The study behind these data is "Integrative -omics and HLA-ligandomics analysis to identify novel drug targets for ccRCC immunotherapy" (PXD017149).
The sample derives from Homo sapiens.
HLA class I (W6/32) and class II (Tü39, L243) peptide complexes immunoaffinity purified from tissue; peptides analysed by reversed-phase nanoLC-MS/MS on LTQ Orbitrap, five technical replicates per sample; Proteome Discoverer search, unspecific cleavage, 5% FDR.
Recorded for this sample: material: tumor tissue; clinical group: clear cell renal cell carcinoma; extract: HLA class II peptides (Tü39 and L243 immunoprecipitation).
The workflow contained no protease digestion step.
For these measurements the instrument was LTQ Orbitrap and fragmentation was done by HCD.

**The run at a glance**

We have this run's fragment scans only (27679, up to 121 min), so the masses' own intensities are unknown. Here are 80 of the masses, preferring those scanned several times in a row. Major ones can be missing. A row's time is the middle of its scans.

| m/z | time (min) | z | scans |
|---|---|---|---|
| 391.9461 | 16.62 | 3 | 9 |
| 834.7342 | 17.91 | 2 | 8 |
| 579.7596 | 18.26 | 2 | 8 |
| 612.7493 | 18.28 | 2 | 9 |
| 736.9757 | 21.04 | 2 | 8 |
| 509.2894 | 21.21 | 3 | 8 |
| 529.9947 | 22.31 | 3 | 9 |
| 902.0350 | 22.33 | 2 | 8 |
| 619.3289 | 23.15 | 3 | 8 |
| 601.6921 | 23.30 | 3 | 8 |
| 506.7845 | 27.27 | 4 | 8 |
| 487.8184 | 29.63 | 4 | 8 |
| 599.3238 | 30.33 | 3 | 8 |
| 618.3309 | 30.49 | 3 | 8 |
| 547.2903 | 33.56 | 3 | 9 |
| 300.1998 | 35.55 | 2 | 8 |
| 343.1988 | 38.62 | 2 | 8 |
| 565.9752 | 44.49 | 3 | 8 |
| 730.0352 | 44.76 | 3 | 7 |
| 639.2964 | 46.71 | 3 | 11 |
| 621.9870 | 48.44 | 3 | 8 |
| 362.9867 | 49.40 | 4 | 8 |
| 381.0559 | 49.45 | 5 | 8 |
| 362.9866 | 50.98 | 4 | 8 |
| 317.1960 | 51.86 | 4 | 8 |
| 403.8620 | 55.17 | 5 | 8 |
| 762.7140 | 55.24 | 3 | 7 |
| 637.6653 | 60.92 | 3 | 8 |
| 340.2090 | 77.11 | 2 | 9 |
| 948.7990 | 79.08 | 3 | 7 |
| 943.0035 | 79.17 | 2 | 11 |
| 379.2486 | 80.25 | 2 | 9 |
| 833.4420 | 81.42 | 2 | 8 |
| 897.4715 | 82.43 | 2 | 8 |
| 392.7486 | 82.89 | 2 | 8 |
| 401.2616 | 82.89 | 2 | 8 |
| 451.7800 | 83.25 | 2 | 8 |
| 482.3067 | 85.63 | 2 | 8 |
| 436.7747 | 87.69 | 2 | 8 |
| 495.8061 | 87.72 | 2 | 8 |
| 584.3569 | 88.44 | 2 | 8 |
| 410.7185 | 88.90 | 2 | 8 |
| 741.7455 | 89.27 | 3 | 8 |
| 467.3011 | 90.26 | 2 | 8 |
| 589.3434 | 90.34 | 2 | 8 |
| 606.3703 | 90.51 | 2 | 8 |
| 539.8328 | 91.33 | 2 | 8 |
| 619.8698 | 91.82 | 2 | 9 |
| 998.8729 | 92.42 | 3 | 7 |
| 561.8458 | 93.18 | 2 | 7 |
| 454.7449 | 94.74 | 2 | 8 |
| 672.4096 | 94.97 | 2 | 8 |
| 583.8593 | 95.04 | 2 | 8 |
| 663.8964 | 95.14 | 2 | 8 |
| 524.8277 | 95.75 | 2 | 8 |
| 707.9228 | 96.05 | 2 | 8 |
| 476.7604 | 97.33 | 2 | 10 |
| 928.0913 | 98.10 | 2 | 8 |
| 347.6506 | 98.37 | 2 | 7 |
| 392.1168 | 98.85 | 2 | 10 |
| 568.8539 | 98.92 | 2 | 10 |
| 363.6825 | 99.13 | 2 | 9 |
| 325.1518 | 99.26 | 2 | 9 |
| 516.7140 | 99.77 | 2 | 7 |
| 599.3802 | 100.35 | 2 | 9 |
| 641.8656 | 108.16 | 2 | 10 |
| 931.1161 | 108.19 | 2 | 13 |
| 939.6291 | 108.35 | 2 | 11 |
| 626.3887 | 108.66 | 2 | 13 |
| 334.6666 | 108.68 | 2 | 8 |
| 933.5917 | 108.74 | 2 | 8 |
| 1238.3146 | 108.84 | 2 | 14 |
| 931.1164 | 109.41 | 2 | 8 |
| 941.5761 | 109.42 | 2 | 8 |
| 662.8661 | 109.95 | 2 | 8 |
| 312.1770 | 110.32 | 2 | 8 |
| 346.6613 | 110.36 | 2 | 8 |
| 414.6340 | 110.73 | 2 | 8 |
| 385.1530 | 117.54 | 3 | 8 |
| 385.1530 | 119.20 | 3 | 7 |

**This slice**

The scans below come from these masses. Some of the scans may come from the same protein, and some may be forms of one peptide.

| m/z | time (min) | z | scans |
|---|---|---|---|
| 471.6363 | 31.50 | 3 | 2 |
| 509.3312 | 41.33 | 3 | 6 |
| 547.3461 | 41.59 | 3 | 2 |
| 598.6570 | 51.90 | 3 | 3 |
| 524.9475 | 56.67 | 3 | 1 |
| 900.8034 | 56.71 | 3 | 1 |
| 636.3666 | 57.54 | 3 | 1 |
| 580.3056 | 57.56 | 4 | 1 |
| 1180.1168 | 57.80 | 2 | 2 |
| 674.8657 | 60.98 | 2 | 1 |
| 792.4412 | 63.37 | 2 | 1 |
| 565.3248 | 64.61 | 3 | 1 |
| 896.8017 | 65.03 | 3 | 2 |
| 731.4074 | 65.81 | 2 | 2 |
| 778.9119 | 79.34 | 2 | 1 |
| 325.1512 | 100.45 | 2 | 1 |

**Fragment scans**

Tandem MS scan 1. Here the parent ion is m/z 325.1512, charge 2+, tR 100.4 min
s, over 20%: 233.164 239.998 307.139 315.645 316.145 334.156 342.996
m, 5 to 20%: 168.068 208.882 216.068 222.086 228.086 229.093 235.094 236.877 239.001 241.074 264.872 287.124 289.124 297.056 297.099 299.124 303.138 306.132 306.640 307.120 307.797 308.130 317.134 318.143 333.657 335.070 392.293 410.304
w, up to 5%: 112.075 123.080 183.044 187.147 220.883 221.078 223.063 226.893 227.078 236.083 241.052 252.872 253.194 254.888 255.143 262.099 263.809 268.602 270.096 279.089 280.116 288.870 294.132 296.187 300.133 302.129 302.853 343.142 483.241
Peptide call: no reliable match

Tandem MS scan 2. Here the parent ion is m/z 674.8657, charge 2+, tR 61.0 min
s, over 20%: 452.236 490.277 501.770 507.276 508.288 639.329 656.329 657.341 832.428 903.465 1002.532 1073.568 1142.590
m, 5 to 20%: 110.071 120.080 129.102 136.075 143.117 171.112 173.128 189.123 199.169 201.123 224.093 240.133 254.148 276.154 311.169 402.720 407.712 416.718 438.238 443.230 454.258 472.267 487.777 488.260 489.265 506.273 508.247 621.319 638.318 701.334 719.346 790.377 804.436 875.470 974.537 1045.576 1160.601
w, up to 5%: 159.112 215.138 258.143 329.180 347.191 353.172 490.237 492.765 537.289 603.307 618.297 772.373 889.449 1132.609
Peptide call: GGPRSYTIAVASLG
Conf.: 99%
Protein: Alpha-galactosidase A (GLA, P06280)
Assigned peaks: 903.465 (b9+), 1142.590 (b12-H2O+), 452.236 (b9++), 1002.532 (b10+), 832.428 (b8+), 1073.568 (b11+), 501.770 (b10++), 201.123 (internal SL), 974.537 (a10+), 1160.601 (b12+), 173.128 (internal SL-CO), 189.123 (y2+), 443.230 (b9-H2O++), 136.075 (imm. Y), 719.346 (b7+), 416.718 (b8++), 508.247 (internal RSYT), 1045.576 (a11+), 171.112 (y2-H2O+), 276.154 (y3+), 407.712 (b8-H2O++), 804.436 (a8+), 875.470 (a9+), 701.334 (b7-H2O+), 537.289 (b11++), 492.765 (b10-H2O++), 1132.609 (a12+), 215.138 (internal TI), 329.180 (y4-H2O+), 258.143 (y3-H2O+), 347.191 (y4+), 618.297 (b6+)

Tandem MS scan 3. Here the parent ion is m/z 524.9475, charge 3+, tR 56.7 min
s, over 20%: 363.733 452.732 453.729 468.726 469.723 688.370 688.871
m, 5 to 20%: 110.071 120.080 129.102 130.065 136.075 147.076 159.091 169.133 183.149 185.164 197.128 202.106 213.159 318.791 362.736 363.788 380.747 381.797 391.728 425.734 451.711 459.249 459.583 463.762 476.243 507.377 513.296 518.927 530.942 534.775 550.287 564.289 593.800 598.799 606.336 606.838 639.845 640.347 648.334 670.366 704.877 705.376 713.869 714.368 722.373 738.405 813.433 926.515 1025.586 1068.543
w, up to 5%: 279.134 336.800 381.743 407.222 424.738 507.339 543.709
Peptide call: LVGYRISHVWQSAG
Conf.: 90%
Protein: Tyrosine-protein kinase Mer (MERTK, Q12866)
Assigned peaks: 185.164 (a2+), 705.376 (b12-H2O++ isotope), 136.075 (imm. Y), 704.877 (b12-H2O++), 1025.586 (b9+), 670.366 (b11++), 513.296 (b9++), 463.762 (b8++), 147.076 (y2+), 159.091 (imm. W), 213.159 (b2+), 926.515 (b8+), 606.336 (b10++), 110.071 (imm. H)

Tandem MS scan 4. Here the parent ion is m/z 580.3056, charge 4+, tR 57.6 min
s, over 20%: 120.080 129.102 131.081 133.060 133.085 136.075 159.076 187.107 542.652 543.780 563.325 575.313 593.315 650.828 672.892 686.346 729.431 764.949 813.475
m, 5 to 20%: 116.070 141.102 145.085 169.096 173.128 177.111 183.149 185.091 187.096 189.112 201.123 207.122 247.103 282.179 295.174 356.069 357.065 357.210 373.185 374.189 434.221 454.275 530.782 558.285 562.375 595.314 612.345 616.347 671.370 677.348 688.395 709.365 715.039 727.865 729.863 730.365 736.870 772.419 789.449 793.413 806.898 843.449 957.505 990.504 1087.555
Peptide call: SAPSLRPKDYEVDATLKSLNN
Conf.: 90%
Protein: Collagen alpha-2(I) chain (COL1A2, P08123)
Assigned peaks: 131.081 (a2+), 133.060 (y1+), 159.076 (b2+), 575.313 (y5+), 136.075 (imm. Y), 688.395 (y6+), 730.365 (b13++ isotope), 671.370 (y6-NH3+), 729.863 (b13++), 772.419 (y7-NH3+), 789.449 (y7+), 612.345 (b6+), 843.449 (y8-NH3+), 247.103 (y2+), 806.898 (b15-H2O++), 454.275 (internal PSLR), 595.314 (b6-NH3+), 957.505 (y9-H2O+)

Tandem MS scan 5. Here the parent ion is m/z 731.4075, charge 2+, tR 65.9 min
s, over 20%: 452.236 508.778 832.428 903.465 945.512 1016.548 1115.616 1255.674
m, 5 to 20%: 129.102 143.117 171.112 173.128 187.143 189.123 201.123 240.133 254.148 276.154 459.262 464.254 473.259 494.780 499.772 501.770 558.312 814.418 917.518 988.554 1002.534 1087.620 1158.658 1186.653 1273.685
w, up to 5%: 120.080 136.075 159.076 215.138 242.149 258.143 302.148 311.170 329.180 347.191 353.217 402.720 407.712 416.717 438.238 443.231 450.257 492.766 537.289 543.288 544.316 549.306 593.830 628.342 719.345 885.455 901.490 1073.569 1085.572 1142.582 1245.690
Relative to scan 2, this peptide measures about 113.08 Da heavier. The peaks in common include that scan's y2+, y3+ and y4+. Moved by the same mass, divided by the ion's charge: that scan's b7+ to 832.428 (b8+ here), b8+ to 945.512 (b9+ here), b8++ to 473.259 (b9++ here), b9+ to 1016.548 (b10+ here), b9++ to 508.778 (b10++ here).
Peptide call: IGGPRSYTIAVASLG
Conf.: 99%
Protein: Alpha-galactosidase A (GLA, P06280)
Assigned peaks: 1016.548 (b10+), 508.778 (b10++), 1255.674 (b13-H2O+), 945.512 (b9+), 1115.616 (b11+), 832.428 (b8+), 1186.653 (b12+), 473.259 (b9++), 189.123 (y2+), 173.128 (internal SL-CO), 1087.620 (a11+), 201.123 (internal SL), 558.312 (b11++), 1273.685 (b13+), 988.554 (a10+), 171.112 (b2+), 1158.658 (a12+), 499.772 (b10-H2O++), 814.418 (b8-H2O+), 917.518 (a9+), 276.154 (y3+), 187.143 (internal TI-CO), 143.117 (a2+), 258.143 (y3-H2O+), 416.717 (b8++), 407.712 (b8-H2O++), 329.180 (y4-H2O+), 159.076 (internal AS), 1245.690 (a13+), 593.830 (b12++), 347.191 (y4+), 215.138 (internal TI), 136.075 (imm. Y), 628.342 (b13-H2O++), 242.149 (internal AVA), 549.306 (b11-H2O++)

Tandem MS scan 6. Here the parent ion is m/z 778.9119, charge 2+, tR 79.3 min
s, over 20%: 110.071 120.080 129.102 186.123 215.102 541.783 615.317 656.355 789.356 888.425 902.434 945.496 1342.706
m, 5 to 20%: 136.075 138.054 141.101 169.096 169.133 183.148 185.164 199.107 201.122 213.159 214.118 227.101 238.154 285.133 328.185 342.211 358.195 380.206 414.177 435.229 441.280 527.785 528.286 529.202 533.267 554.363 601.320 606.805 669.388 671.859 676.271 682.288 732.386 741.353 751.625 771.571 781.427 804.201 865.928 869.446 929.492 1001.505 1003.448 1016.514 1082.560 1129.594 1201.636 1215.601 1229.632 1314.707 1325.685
Peptide call: none found

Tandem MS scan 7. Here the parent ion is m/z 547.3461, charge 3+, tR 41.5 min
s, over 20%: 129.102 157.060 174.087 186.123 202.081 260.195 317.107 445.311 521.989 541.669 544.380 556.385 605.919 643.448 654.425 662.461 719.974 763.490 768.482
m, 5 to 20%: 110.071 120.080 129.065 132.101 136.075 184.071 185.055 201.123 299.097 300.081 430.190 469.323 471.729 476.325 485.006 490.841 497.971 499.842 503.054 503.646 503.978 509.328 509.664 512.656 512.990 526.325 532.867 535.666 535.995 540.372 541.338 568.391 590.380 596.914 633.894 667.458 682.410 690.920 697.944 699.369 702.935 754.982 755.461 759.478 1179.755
Peptide call: NSDIVIRAKVVGKKL
Conf.: 99%
Protein: Metalloproteinase inhibitor 3 (TIMP3, P35625)
Assigned peaks: 719.974 (y13++), 605.919 (y11++), 763.490 (y14++), 202.081 (b2+), 662.461 (y12++), 541.669 (prec-NH3+++), 174.087 (a2+), 260.195 (y2+), 317.107 (b3+), 556.385 (y10++), 544.380 (y5+), 186.123 (internal GK), 643.448 (y6+), 445.311 (y4+), 541.338 (prec-H2O+++), 509.664 (y14+++ isotope), 509.328 (y14+++), 184.071 (b2-H2O+), 300.081 (b3-NH3+), 499.842 (y9++), 469.323 (internal IRAK), 430.190 (b4+), 690.920 (b13++), 299.097 (b3-H2O+), 185.055 (b2-NH3+), 132.101 (y1+), 682.410 (b13-NH3++)

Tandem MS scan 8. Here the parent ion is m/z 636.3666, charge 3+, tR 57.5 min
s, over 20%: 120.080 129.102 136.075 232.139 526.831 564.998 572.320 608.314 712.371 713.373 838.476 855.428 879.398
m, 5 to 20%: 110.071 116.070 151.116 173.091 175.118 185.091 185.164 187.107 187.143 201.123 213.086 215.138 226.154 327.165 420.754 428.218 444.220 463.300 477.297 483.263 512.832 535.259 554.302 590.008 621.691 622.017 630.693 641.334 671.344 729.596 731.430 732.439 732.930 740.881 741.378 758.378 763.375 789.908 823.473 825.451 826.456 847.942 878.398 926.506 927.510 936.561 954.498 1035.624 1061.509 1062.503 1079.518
Peptide call: VDRTRIVIVPSLNPDGR
Conf.: 99%
Protein: Carboxypeptidase D (CPD, O75976)
Assigned peaks: 838.476 (b15++), 232.139 (y2+), 855.428 (y8+), 564.998 (y15+++), 526.831 (b9++), 477.297 (b8++), 732.439 (b13++), 428.218 (y8++), 185.091 (internal PS), 936.561 (b8-NH3+), 1035.624 (b9-NH3+), 823.473 (b7-NH3+), 420.754 (b7++), 954.498 (y9+), 187.107 (a2+), 444.220 (y4+), 630.693 (prec-NH3+++), 213.086 (internal PD), 758.378 (y7+), 201.123 (internal SL), 175.118 (y1+), 671.344 (y6+)
Probable second peptide in the scan: RSAGYLDDVTLASARPGPG, charge 3, m/z 634.99; its peaks: 173.091 (y2+), 327.165 (y4+), 483.263 (y5+), 535.259 (b5+), 554.302 (y6+), 641.334 (y7+), 712.371 (y8+), 763.375 (b7+), 825.451 (y9+), 878.398 (b8+), 926.506 (y10+)

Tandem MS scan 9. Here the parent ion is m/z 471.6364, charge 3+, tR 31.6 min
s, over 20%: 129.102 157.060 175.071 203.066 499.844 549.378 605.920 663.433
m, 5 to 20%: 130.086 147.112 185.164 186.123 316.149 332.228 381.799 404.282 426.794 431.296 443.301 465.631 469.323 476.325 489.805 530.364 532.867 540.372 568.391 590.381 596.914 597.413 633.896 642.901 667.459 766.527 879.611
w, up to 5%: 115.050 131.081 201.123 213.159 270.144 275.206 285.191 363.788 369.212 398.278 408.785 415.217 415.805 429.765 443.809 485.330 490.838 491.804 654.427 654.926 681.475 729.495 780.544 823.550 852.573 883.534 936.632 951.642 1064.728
Peptide call: SDIVIRAKVVGKK
Conf.: 99%
Protein: Metalloproteinase inhibitor 3 (TIMP3, P35625)
Assigned peaks: 549.378 (y10++), 605.920 (y11++), 499.844 (y9++), 663.433 (y12++), 129.102 (y1-H2O+), 203.066 (b2+), 175.071 (a2+), 316.149 (b3+), 186.123 (internal GK), 147.112 (y1+), 431.296 (y4+), 332.228 (y3+), 530.364 (y5+), 404.282 (y11+++), 130.086 (y1-NH3+), 443.301 (y8++), 469.323 (internal IRAK), 633.896 (b12++), 185.164 (internal IV-CO), 465.631 (prec-H2O+++), 883.534 (b8+), 275.206 (y2+), 654.926 (y12-NH3++), 491.804 (b9++), 213.159 (internal IV), 285.191 (internal VGK), 415.217 (b4+), 654.427 (y12-H2O++), 729.495 (y7+), 398.278 (internal AKVV)

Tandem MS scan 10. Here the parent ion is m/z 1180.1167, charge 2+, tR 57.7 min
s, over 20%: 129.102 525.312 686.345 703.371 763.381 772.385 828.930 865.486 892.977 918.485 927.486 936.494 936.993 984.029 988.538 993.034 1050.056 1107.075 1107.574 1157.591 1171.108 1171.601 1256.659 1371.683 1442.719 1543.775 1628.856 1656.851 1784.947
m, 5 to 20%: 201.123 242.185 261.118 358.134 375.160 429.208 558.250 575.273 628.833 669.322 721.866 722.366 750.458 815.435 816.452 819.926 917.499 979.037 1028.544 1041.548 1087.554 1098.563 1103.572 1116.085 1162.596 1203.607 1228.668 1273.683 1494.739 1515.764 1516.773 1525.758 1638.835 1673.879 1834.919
Peptide call: APSLRPKDYEVDATLKSLNNQ
Conf.: 99%
Protein: Collagen alpha-2(I) chain (COL1A2, P08123)
Assigned peaks: 1171.601 (prec-NH3++), 865.486 (b8+), 1371.683 (b12+), 703.371 (y6+), 936.993 (b17++ isotope), 525.312 (b5+), 1107.574 (b20++ isotope), 1656.851 (b15+), 936.494 (b17++), 1050.056 (b19++), 1157.591 (b10+), 1784.947 (b16+), 1171.108 (prec-H2O++), 772.385 (b14++), 993.034 (b18++), 984.029 (b18-H2O++), 988.538 (y9+), 1442.719 (b13+), 1107.075 (b20++), 1628.856 (a15+), 686.345 (b12++), 1256.659 (b11+), 763.381 (b14-H2O++), 828.930 (b15++), 1543.775 (b14+), 892.977 (b16++), 927.486 (b17-H2O++), 261.118 (y2+), 816.452 (y7+), 1494.739 (y13+), 819.926 (b15-H2O++), 750.458 (b7+), 375.160 (y3+), 1525.758 (b14-H2O+), 575.273 (y5+), 358.134 (y3-NH3+), 1098.563 (b20-NH3++), 242.185 (internal LK), 1041.548 (b19-NH3++), 722.366 (b13++ isotope), 721.866 (b13++), 1103.572 (y10+), 1228.668 (a11+), 558.250 (y5-NH3+), 201.123 (internal SL), 1028.544 (b9+), 628.833 (b11++), 1638.835 (b15-H2O+), 429.208 (internal SLNN), 1834.919 (y16+), 917.499 (y8+), 1516.773 (a14+ isotope), 1087.554 (y19-NH3++), 1515.764 (a14+)

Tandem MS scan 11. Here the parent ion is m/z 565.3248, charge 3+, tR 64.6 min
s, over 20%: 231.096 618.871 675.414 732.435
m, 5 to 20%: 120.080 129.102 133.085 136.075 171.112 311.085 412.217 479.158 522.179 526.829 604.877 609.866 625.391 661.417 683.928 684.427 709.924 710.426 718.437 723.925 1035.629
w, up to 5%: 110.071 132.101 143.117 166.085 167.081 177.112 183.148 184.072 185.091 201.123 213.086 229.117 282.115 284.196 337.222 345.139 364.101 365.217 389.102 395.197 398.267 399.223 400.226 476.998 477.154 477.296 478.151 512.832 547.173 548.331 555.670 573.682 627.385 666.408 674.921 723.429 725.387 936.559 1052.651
Against scan 8, this peptide measures about 213.13 Da lighter. The peaks in common include that scan's b8++, b9++ and b13++. Moved by the same mass: that scan's y4+ to 231.096 (y2+ here).
Peptide call: VDRTRIVIVPSLNPD
Conf.: 90%
Protein: Carboxypeptidase D (CPD, O75976)
Assigned peaks: 732.435 (b13++), 231.096 (y2+), 618.871 (b11++), 675.414 (b12++), 526.829 (b9++), 609.866 (b11-H2O++), 1035.629 (b9-NH3+), 412.217 (internal PSLN), 723.925 (b13-NH3++), 666.408 (b12-H2O++), 477.296 (b8++), 167.081 (internal PS-H2O), 185.091 (internal PS), 345.139 (y3+), 201.123 (internal SL), 1052.651 (b9+), 936.559 (b8-NH3+), 213.086 (y2-H2O+), 723.429 (b6-H2O+)

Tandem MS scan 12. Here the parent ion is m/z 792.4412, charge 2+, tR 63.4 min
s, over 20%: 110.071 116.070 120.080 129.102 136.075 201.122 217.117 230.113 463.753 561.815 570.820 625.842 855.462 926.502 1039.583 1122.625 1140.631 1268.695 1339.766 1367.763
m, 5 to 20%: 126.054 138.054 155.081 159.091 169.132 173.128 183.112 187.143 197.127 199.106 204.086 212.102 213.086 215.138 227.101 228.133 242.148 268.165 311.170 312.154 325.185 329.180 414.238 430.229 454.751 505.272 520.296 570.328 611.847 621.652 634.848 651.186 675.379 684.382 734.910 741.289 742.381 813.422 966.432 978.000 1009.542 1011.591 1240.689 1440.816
Peptide call: LQDRGATLALTQVTP
Conf.: 99%
Protein: Cell surface glycoprotein MUC18 (MCAM, P43121)
Assigned peaks: 926.502 (b9+), 1039.583 (b10+), 217.117 (y2+), 1140.631 (b11+), 561.815 (b11-H2O++), 1268.695 (b12+), 116.070 (y1+), 230.113 (internal TQ), 463.753 (b9++), 1339.766 (a13+), 855.462 (b8+), 1367.763 (b13+), 570.820 (b11++), 625.842 (b12-H2O++), 201.122 (internal VT), 1122.625 (b11-H2O+), 520.296 (b10++), 329.180 (a3+), 215.138 (internal TL), 684.382 (b13++), 1011.591 (a10+), 634.848 (b12++), 742.381 (b7+), 430.229 (internal TQVT), 228.133 (internal QV), 734.910 (b14++), 199.106 (y2-H2O+), 1240.689 (a12+), 187.143 (internal TL-CO), 212.102 (internal TQ-H2O), 173.128 (internal VT-CO), 197.127 (internal TL-H2O), 454.751 (b9-H2O++), 183.112 (internal VT-H2O), 675.379 (b13-H2O++), 242.148 (b2+)

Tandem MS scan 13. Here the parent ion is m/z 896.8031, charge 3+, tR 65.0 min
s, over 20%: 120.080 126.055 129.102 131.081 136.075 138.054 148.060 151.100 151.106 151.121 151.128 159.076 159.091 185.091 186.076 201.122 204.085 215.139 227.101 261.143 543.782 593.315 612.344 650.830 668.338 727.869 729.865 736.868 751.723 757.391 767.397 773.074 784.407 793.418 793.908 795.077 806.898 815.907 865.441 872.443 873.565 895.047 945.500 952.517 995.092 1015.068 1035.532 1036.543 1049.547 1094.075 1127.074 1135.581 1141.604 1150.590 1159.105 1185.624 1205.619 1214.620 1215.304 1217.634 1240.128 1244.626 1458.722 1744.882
Compared with scan 4, the neutral mass is about 370.19 Da heavier. Shared peaks include scan 4's b2+, b6+ and b13++. Shifted by that mass: scan 4's y5+ to 945.500 (y8+ here).
Peptide call: SAPSLRPKDYEVDATLKSLNNQIE
Conf.: 90%
Protein: Collagen alpha-2(I) chain (COL1A2, P08123)
Assigned peaks: 131.081 (a2+), 612.344 (b6+), 261.143 (y2+), 136.075 (imm. Y), 1150.590 (b21++), 159.076 (b2+), 1214.620 (b22++), 872.443 (b16++), 729.865 (b13++), 952.517 (b9+), 1036.543 (b19++), 1458.722 (b13+), 1205.619 (b22-H2O++), 148.060 (y1+), 815.907 (b15++), 945.500 (y8+), 806.898 (b15-H2O++), 1244.626 (b11+), 1141.604 (y10-H2O+)

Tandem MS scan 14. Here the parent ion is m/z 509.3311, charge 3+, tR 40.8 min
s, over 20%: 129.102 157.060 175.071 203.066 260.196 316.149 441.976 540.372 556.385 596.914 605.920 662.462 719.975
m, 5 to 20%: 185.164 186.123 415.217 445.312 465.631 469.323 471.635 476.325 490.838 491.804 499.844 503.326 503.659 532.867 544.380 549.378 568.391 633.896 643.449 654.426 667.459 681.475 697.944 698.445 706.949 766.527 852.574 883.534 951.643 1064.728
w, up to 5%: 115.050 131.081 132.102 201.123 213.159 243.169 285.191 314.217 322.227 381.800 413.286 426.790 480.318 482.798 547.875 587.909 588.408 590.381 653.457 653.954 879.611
Relative to scan 9, the neutral mass is about 113.08 Da heavier. Recurring here: that scan's b2+, b3+, b4+, b8+, b9++ and b12++. Moved by the same mass, divided by the ion's charge: scan 9's y1+ to 260.196 (y2+ here), y3+ to 445.312 (y4+ here), y4+ to 544.380 (y5+ here), y5+ to 643.449 (y6+ here), y8++ to 499.844 (y9++ here).
Peptide call: SDIVIRAKVVGKKL
Conf.: 99%
Protein: Metalloproteinase inhibitor 3 (TIMP3, P35625)
Assigned peaks: 605.920 (y11++), 662.462 (y12++), 556.385 (y10++), 203.066 (b2+), 260.196 (y2+), 316.149 (b3+), 719.975 (y13++), 175.071 (a2+), 441.976 (y12+++), 544.380 (y5+), 445.312 (y4+), 186.123 (internal GK), 499.844 (y9++), 883.534 (b8+), 643.449 (y6+), 469.323 (internal IRAK), 633.896 (b12++), 491.804 (b9++), 185.164 (internal IV-CO), 503.659 (prec-NH3+++), 415.217 (b4+), 503.326 (prec-H2O+++), 698.445 (b13++ isotope), 697.944 (b13++), 653.954 (y12-NH3++), 132.102 (y1+), 322.227 (y6++), 314.217 (internal GKK), 482.798 (b9-H2O++), 285.191 (internal VGK), 243.169 (y2-NH3+), 480.318 (y13+++), 413.286 (internal VGKK), 547.875 (y10-NH3++), 213.159 (internal IV)

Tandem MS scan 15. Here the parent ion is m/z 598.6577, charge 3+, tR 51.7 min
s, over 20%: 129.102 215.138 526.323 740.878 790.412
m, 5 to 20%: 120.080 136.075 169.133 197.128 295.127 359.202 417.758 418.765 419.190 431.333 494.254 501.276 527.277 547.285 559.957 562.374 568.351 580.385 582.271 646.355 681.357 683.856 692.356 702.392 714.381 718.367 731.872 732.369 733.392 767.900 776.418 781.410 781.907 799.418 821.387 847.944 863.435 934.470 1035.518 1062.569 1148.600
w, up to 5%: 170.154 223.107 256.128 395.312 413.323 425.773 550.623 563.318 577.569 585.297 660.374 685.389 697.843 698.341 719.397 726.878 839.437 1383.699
Peptide call: VPGTYKITASARGYNPV
Conf.: 99%
Protein: Carboxypeptidase D (CPD, O75976)
Assigned peaks: 790.412 (b15++), 215.138 (y2+), 934.470 (y9+), 847.944 (y16++), 1035.518 (y10+), 169.133 (a2+), 781.907 (b15-NH3++), 136.075 (imm. Y), 799.418 (y15++), 781.410 (b15-H2O++), 733.392 (b14++), 1148.600 (y11+), 863.435 (y8+), 547.285 (internal PGTYK), 197.128 (b2+), 419.190 (internal PGTY), 646.355 (b6+), 660.374 (internal PGTYKI), 839.437 (y16-NH3++), 256.128 (internal PGT)

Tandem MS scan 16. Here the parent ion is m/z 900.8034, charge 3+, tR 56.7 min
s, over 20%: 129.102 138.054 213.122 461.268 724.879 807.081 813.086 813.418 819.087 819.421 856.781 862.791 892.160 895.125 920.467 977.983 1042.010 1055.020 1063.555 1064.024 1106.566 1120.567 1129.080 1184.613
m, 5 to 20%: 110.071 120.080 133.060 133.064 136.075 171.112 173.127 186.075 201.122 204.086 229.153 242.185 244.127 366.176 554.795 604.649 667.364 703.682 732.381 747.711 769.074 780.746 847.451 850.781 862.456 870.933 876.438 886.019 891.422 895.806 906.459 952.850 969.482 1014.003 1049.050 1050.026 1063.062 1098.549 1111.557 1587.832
Peptide call: DQPRSAPSLRPKDYEVDATLKSLN
Conf.: 90%
Protein: Collagen alpha-2(I) chain (COL1A2, P08123)
Assigned peaks: 1120.567 (b20++), 977.983 (b17++), 724.879 (b13++), 895.125 (prec-NH3+++), 1064.024 (b19++), 1055.020 (b19-H2O++), 920.467 (b16++), 461.268 (y4+), 1184.613 (b21++), 136.075 (imm. Y), 870.933 (b15++), 1111.557 (b20-H2O++), 667.364 (b12++), 862.456 (y23+++), 133.060 (y1+), 554.795 (b10++)

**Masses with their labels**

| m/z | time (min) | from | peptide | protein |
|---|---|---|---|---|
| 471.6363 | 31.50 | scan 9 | SDIVIRAKVVGKK | TIMP3 |
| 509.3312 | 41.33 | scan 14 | SDIVIRAKVVGKKL | TIMP3 |
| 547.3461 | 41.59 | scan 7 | NSDIVIRAKVVGKKL | TIMP3 |
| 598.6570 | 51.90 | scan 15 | VPGTYKITASARGYNPV | CPD |
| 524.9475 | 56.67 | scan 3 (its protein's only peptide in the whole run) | LVGYRISHVWQSAG | MERTK (rests on one peptide) |
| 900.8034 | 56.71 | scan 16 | DQPRSAPSLRPKDYEVDATLKSLN | COL1A2 |
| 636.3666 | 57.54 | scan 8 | VDRTRIVIVPSLNPDGR | CPD |
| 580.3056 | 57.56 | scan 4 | SAPSLRPKDYEVDATLKSLNN | COL1A2 |
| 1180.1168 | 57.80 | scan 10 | APSLRPKDYEVDATLKSLNNQ | COL1A2 |
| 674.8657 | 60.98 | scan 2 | GGPRSYTIAVASLG | GLA |
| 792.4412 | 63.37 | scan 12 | LQDRGATLALTQVTP | MCAM |
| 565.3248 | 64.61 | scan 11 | VDRTRIVIVPSLNPD | CPD |
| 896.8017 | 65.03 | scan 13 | SAPSLRPKDYEVDATLKSLNNQIE | COL1A2 |
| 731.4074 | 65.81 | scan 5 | IGGPRSYTIAVASLG | GLA |
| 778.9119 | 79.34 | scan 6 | unknown | - |
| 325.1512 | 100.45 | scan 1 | unknown | - |

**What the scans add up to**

- Scans 2 and 5: 2 peptides of Alpha-galactosidase A (GLA, P06280). These scans cover residues 359-373 of its 429 residues.
- Scans 4, 10, 13 and 16: 4 peptides of Collagen alpha-2(I) chain (COL1A2, P08123). These scans cover residues 1120-1147 of its 1366 residues.
- Scans 7, 9 and 14: 3 peptides of Metalloproteinase inhibitor 3 (TIMP3, P35625). These scans cover residues 37-51 of its 211 residues.
- Scans 8, 11 and 15: 3 peptides of Carboxypeptidase D (CPD, O75976). These scans cover residues 836-852 and 1025-1041 of its 1380 residues.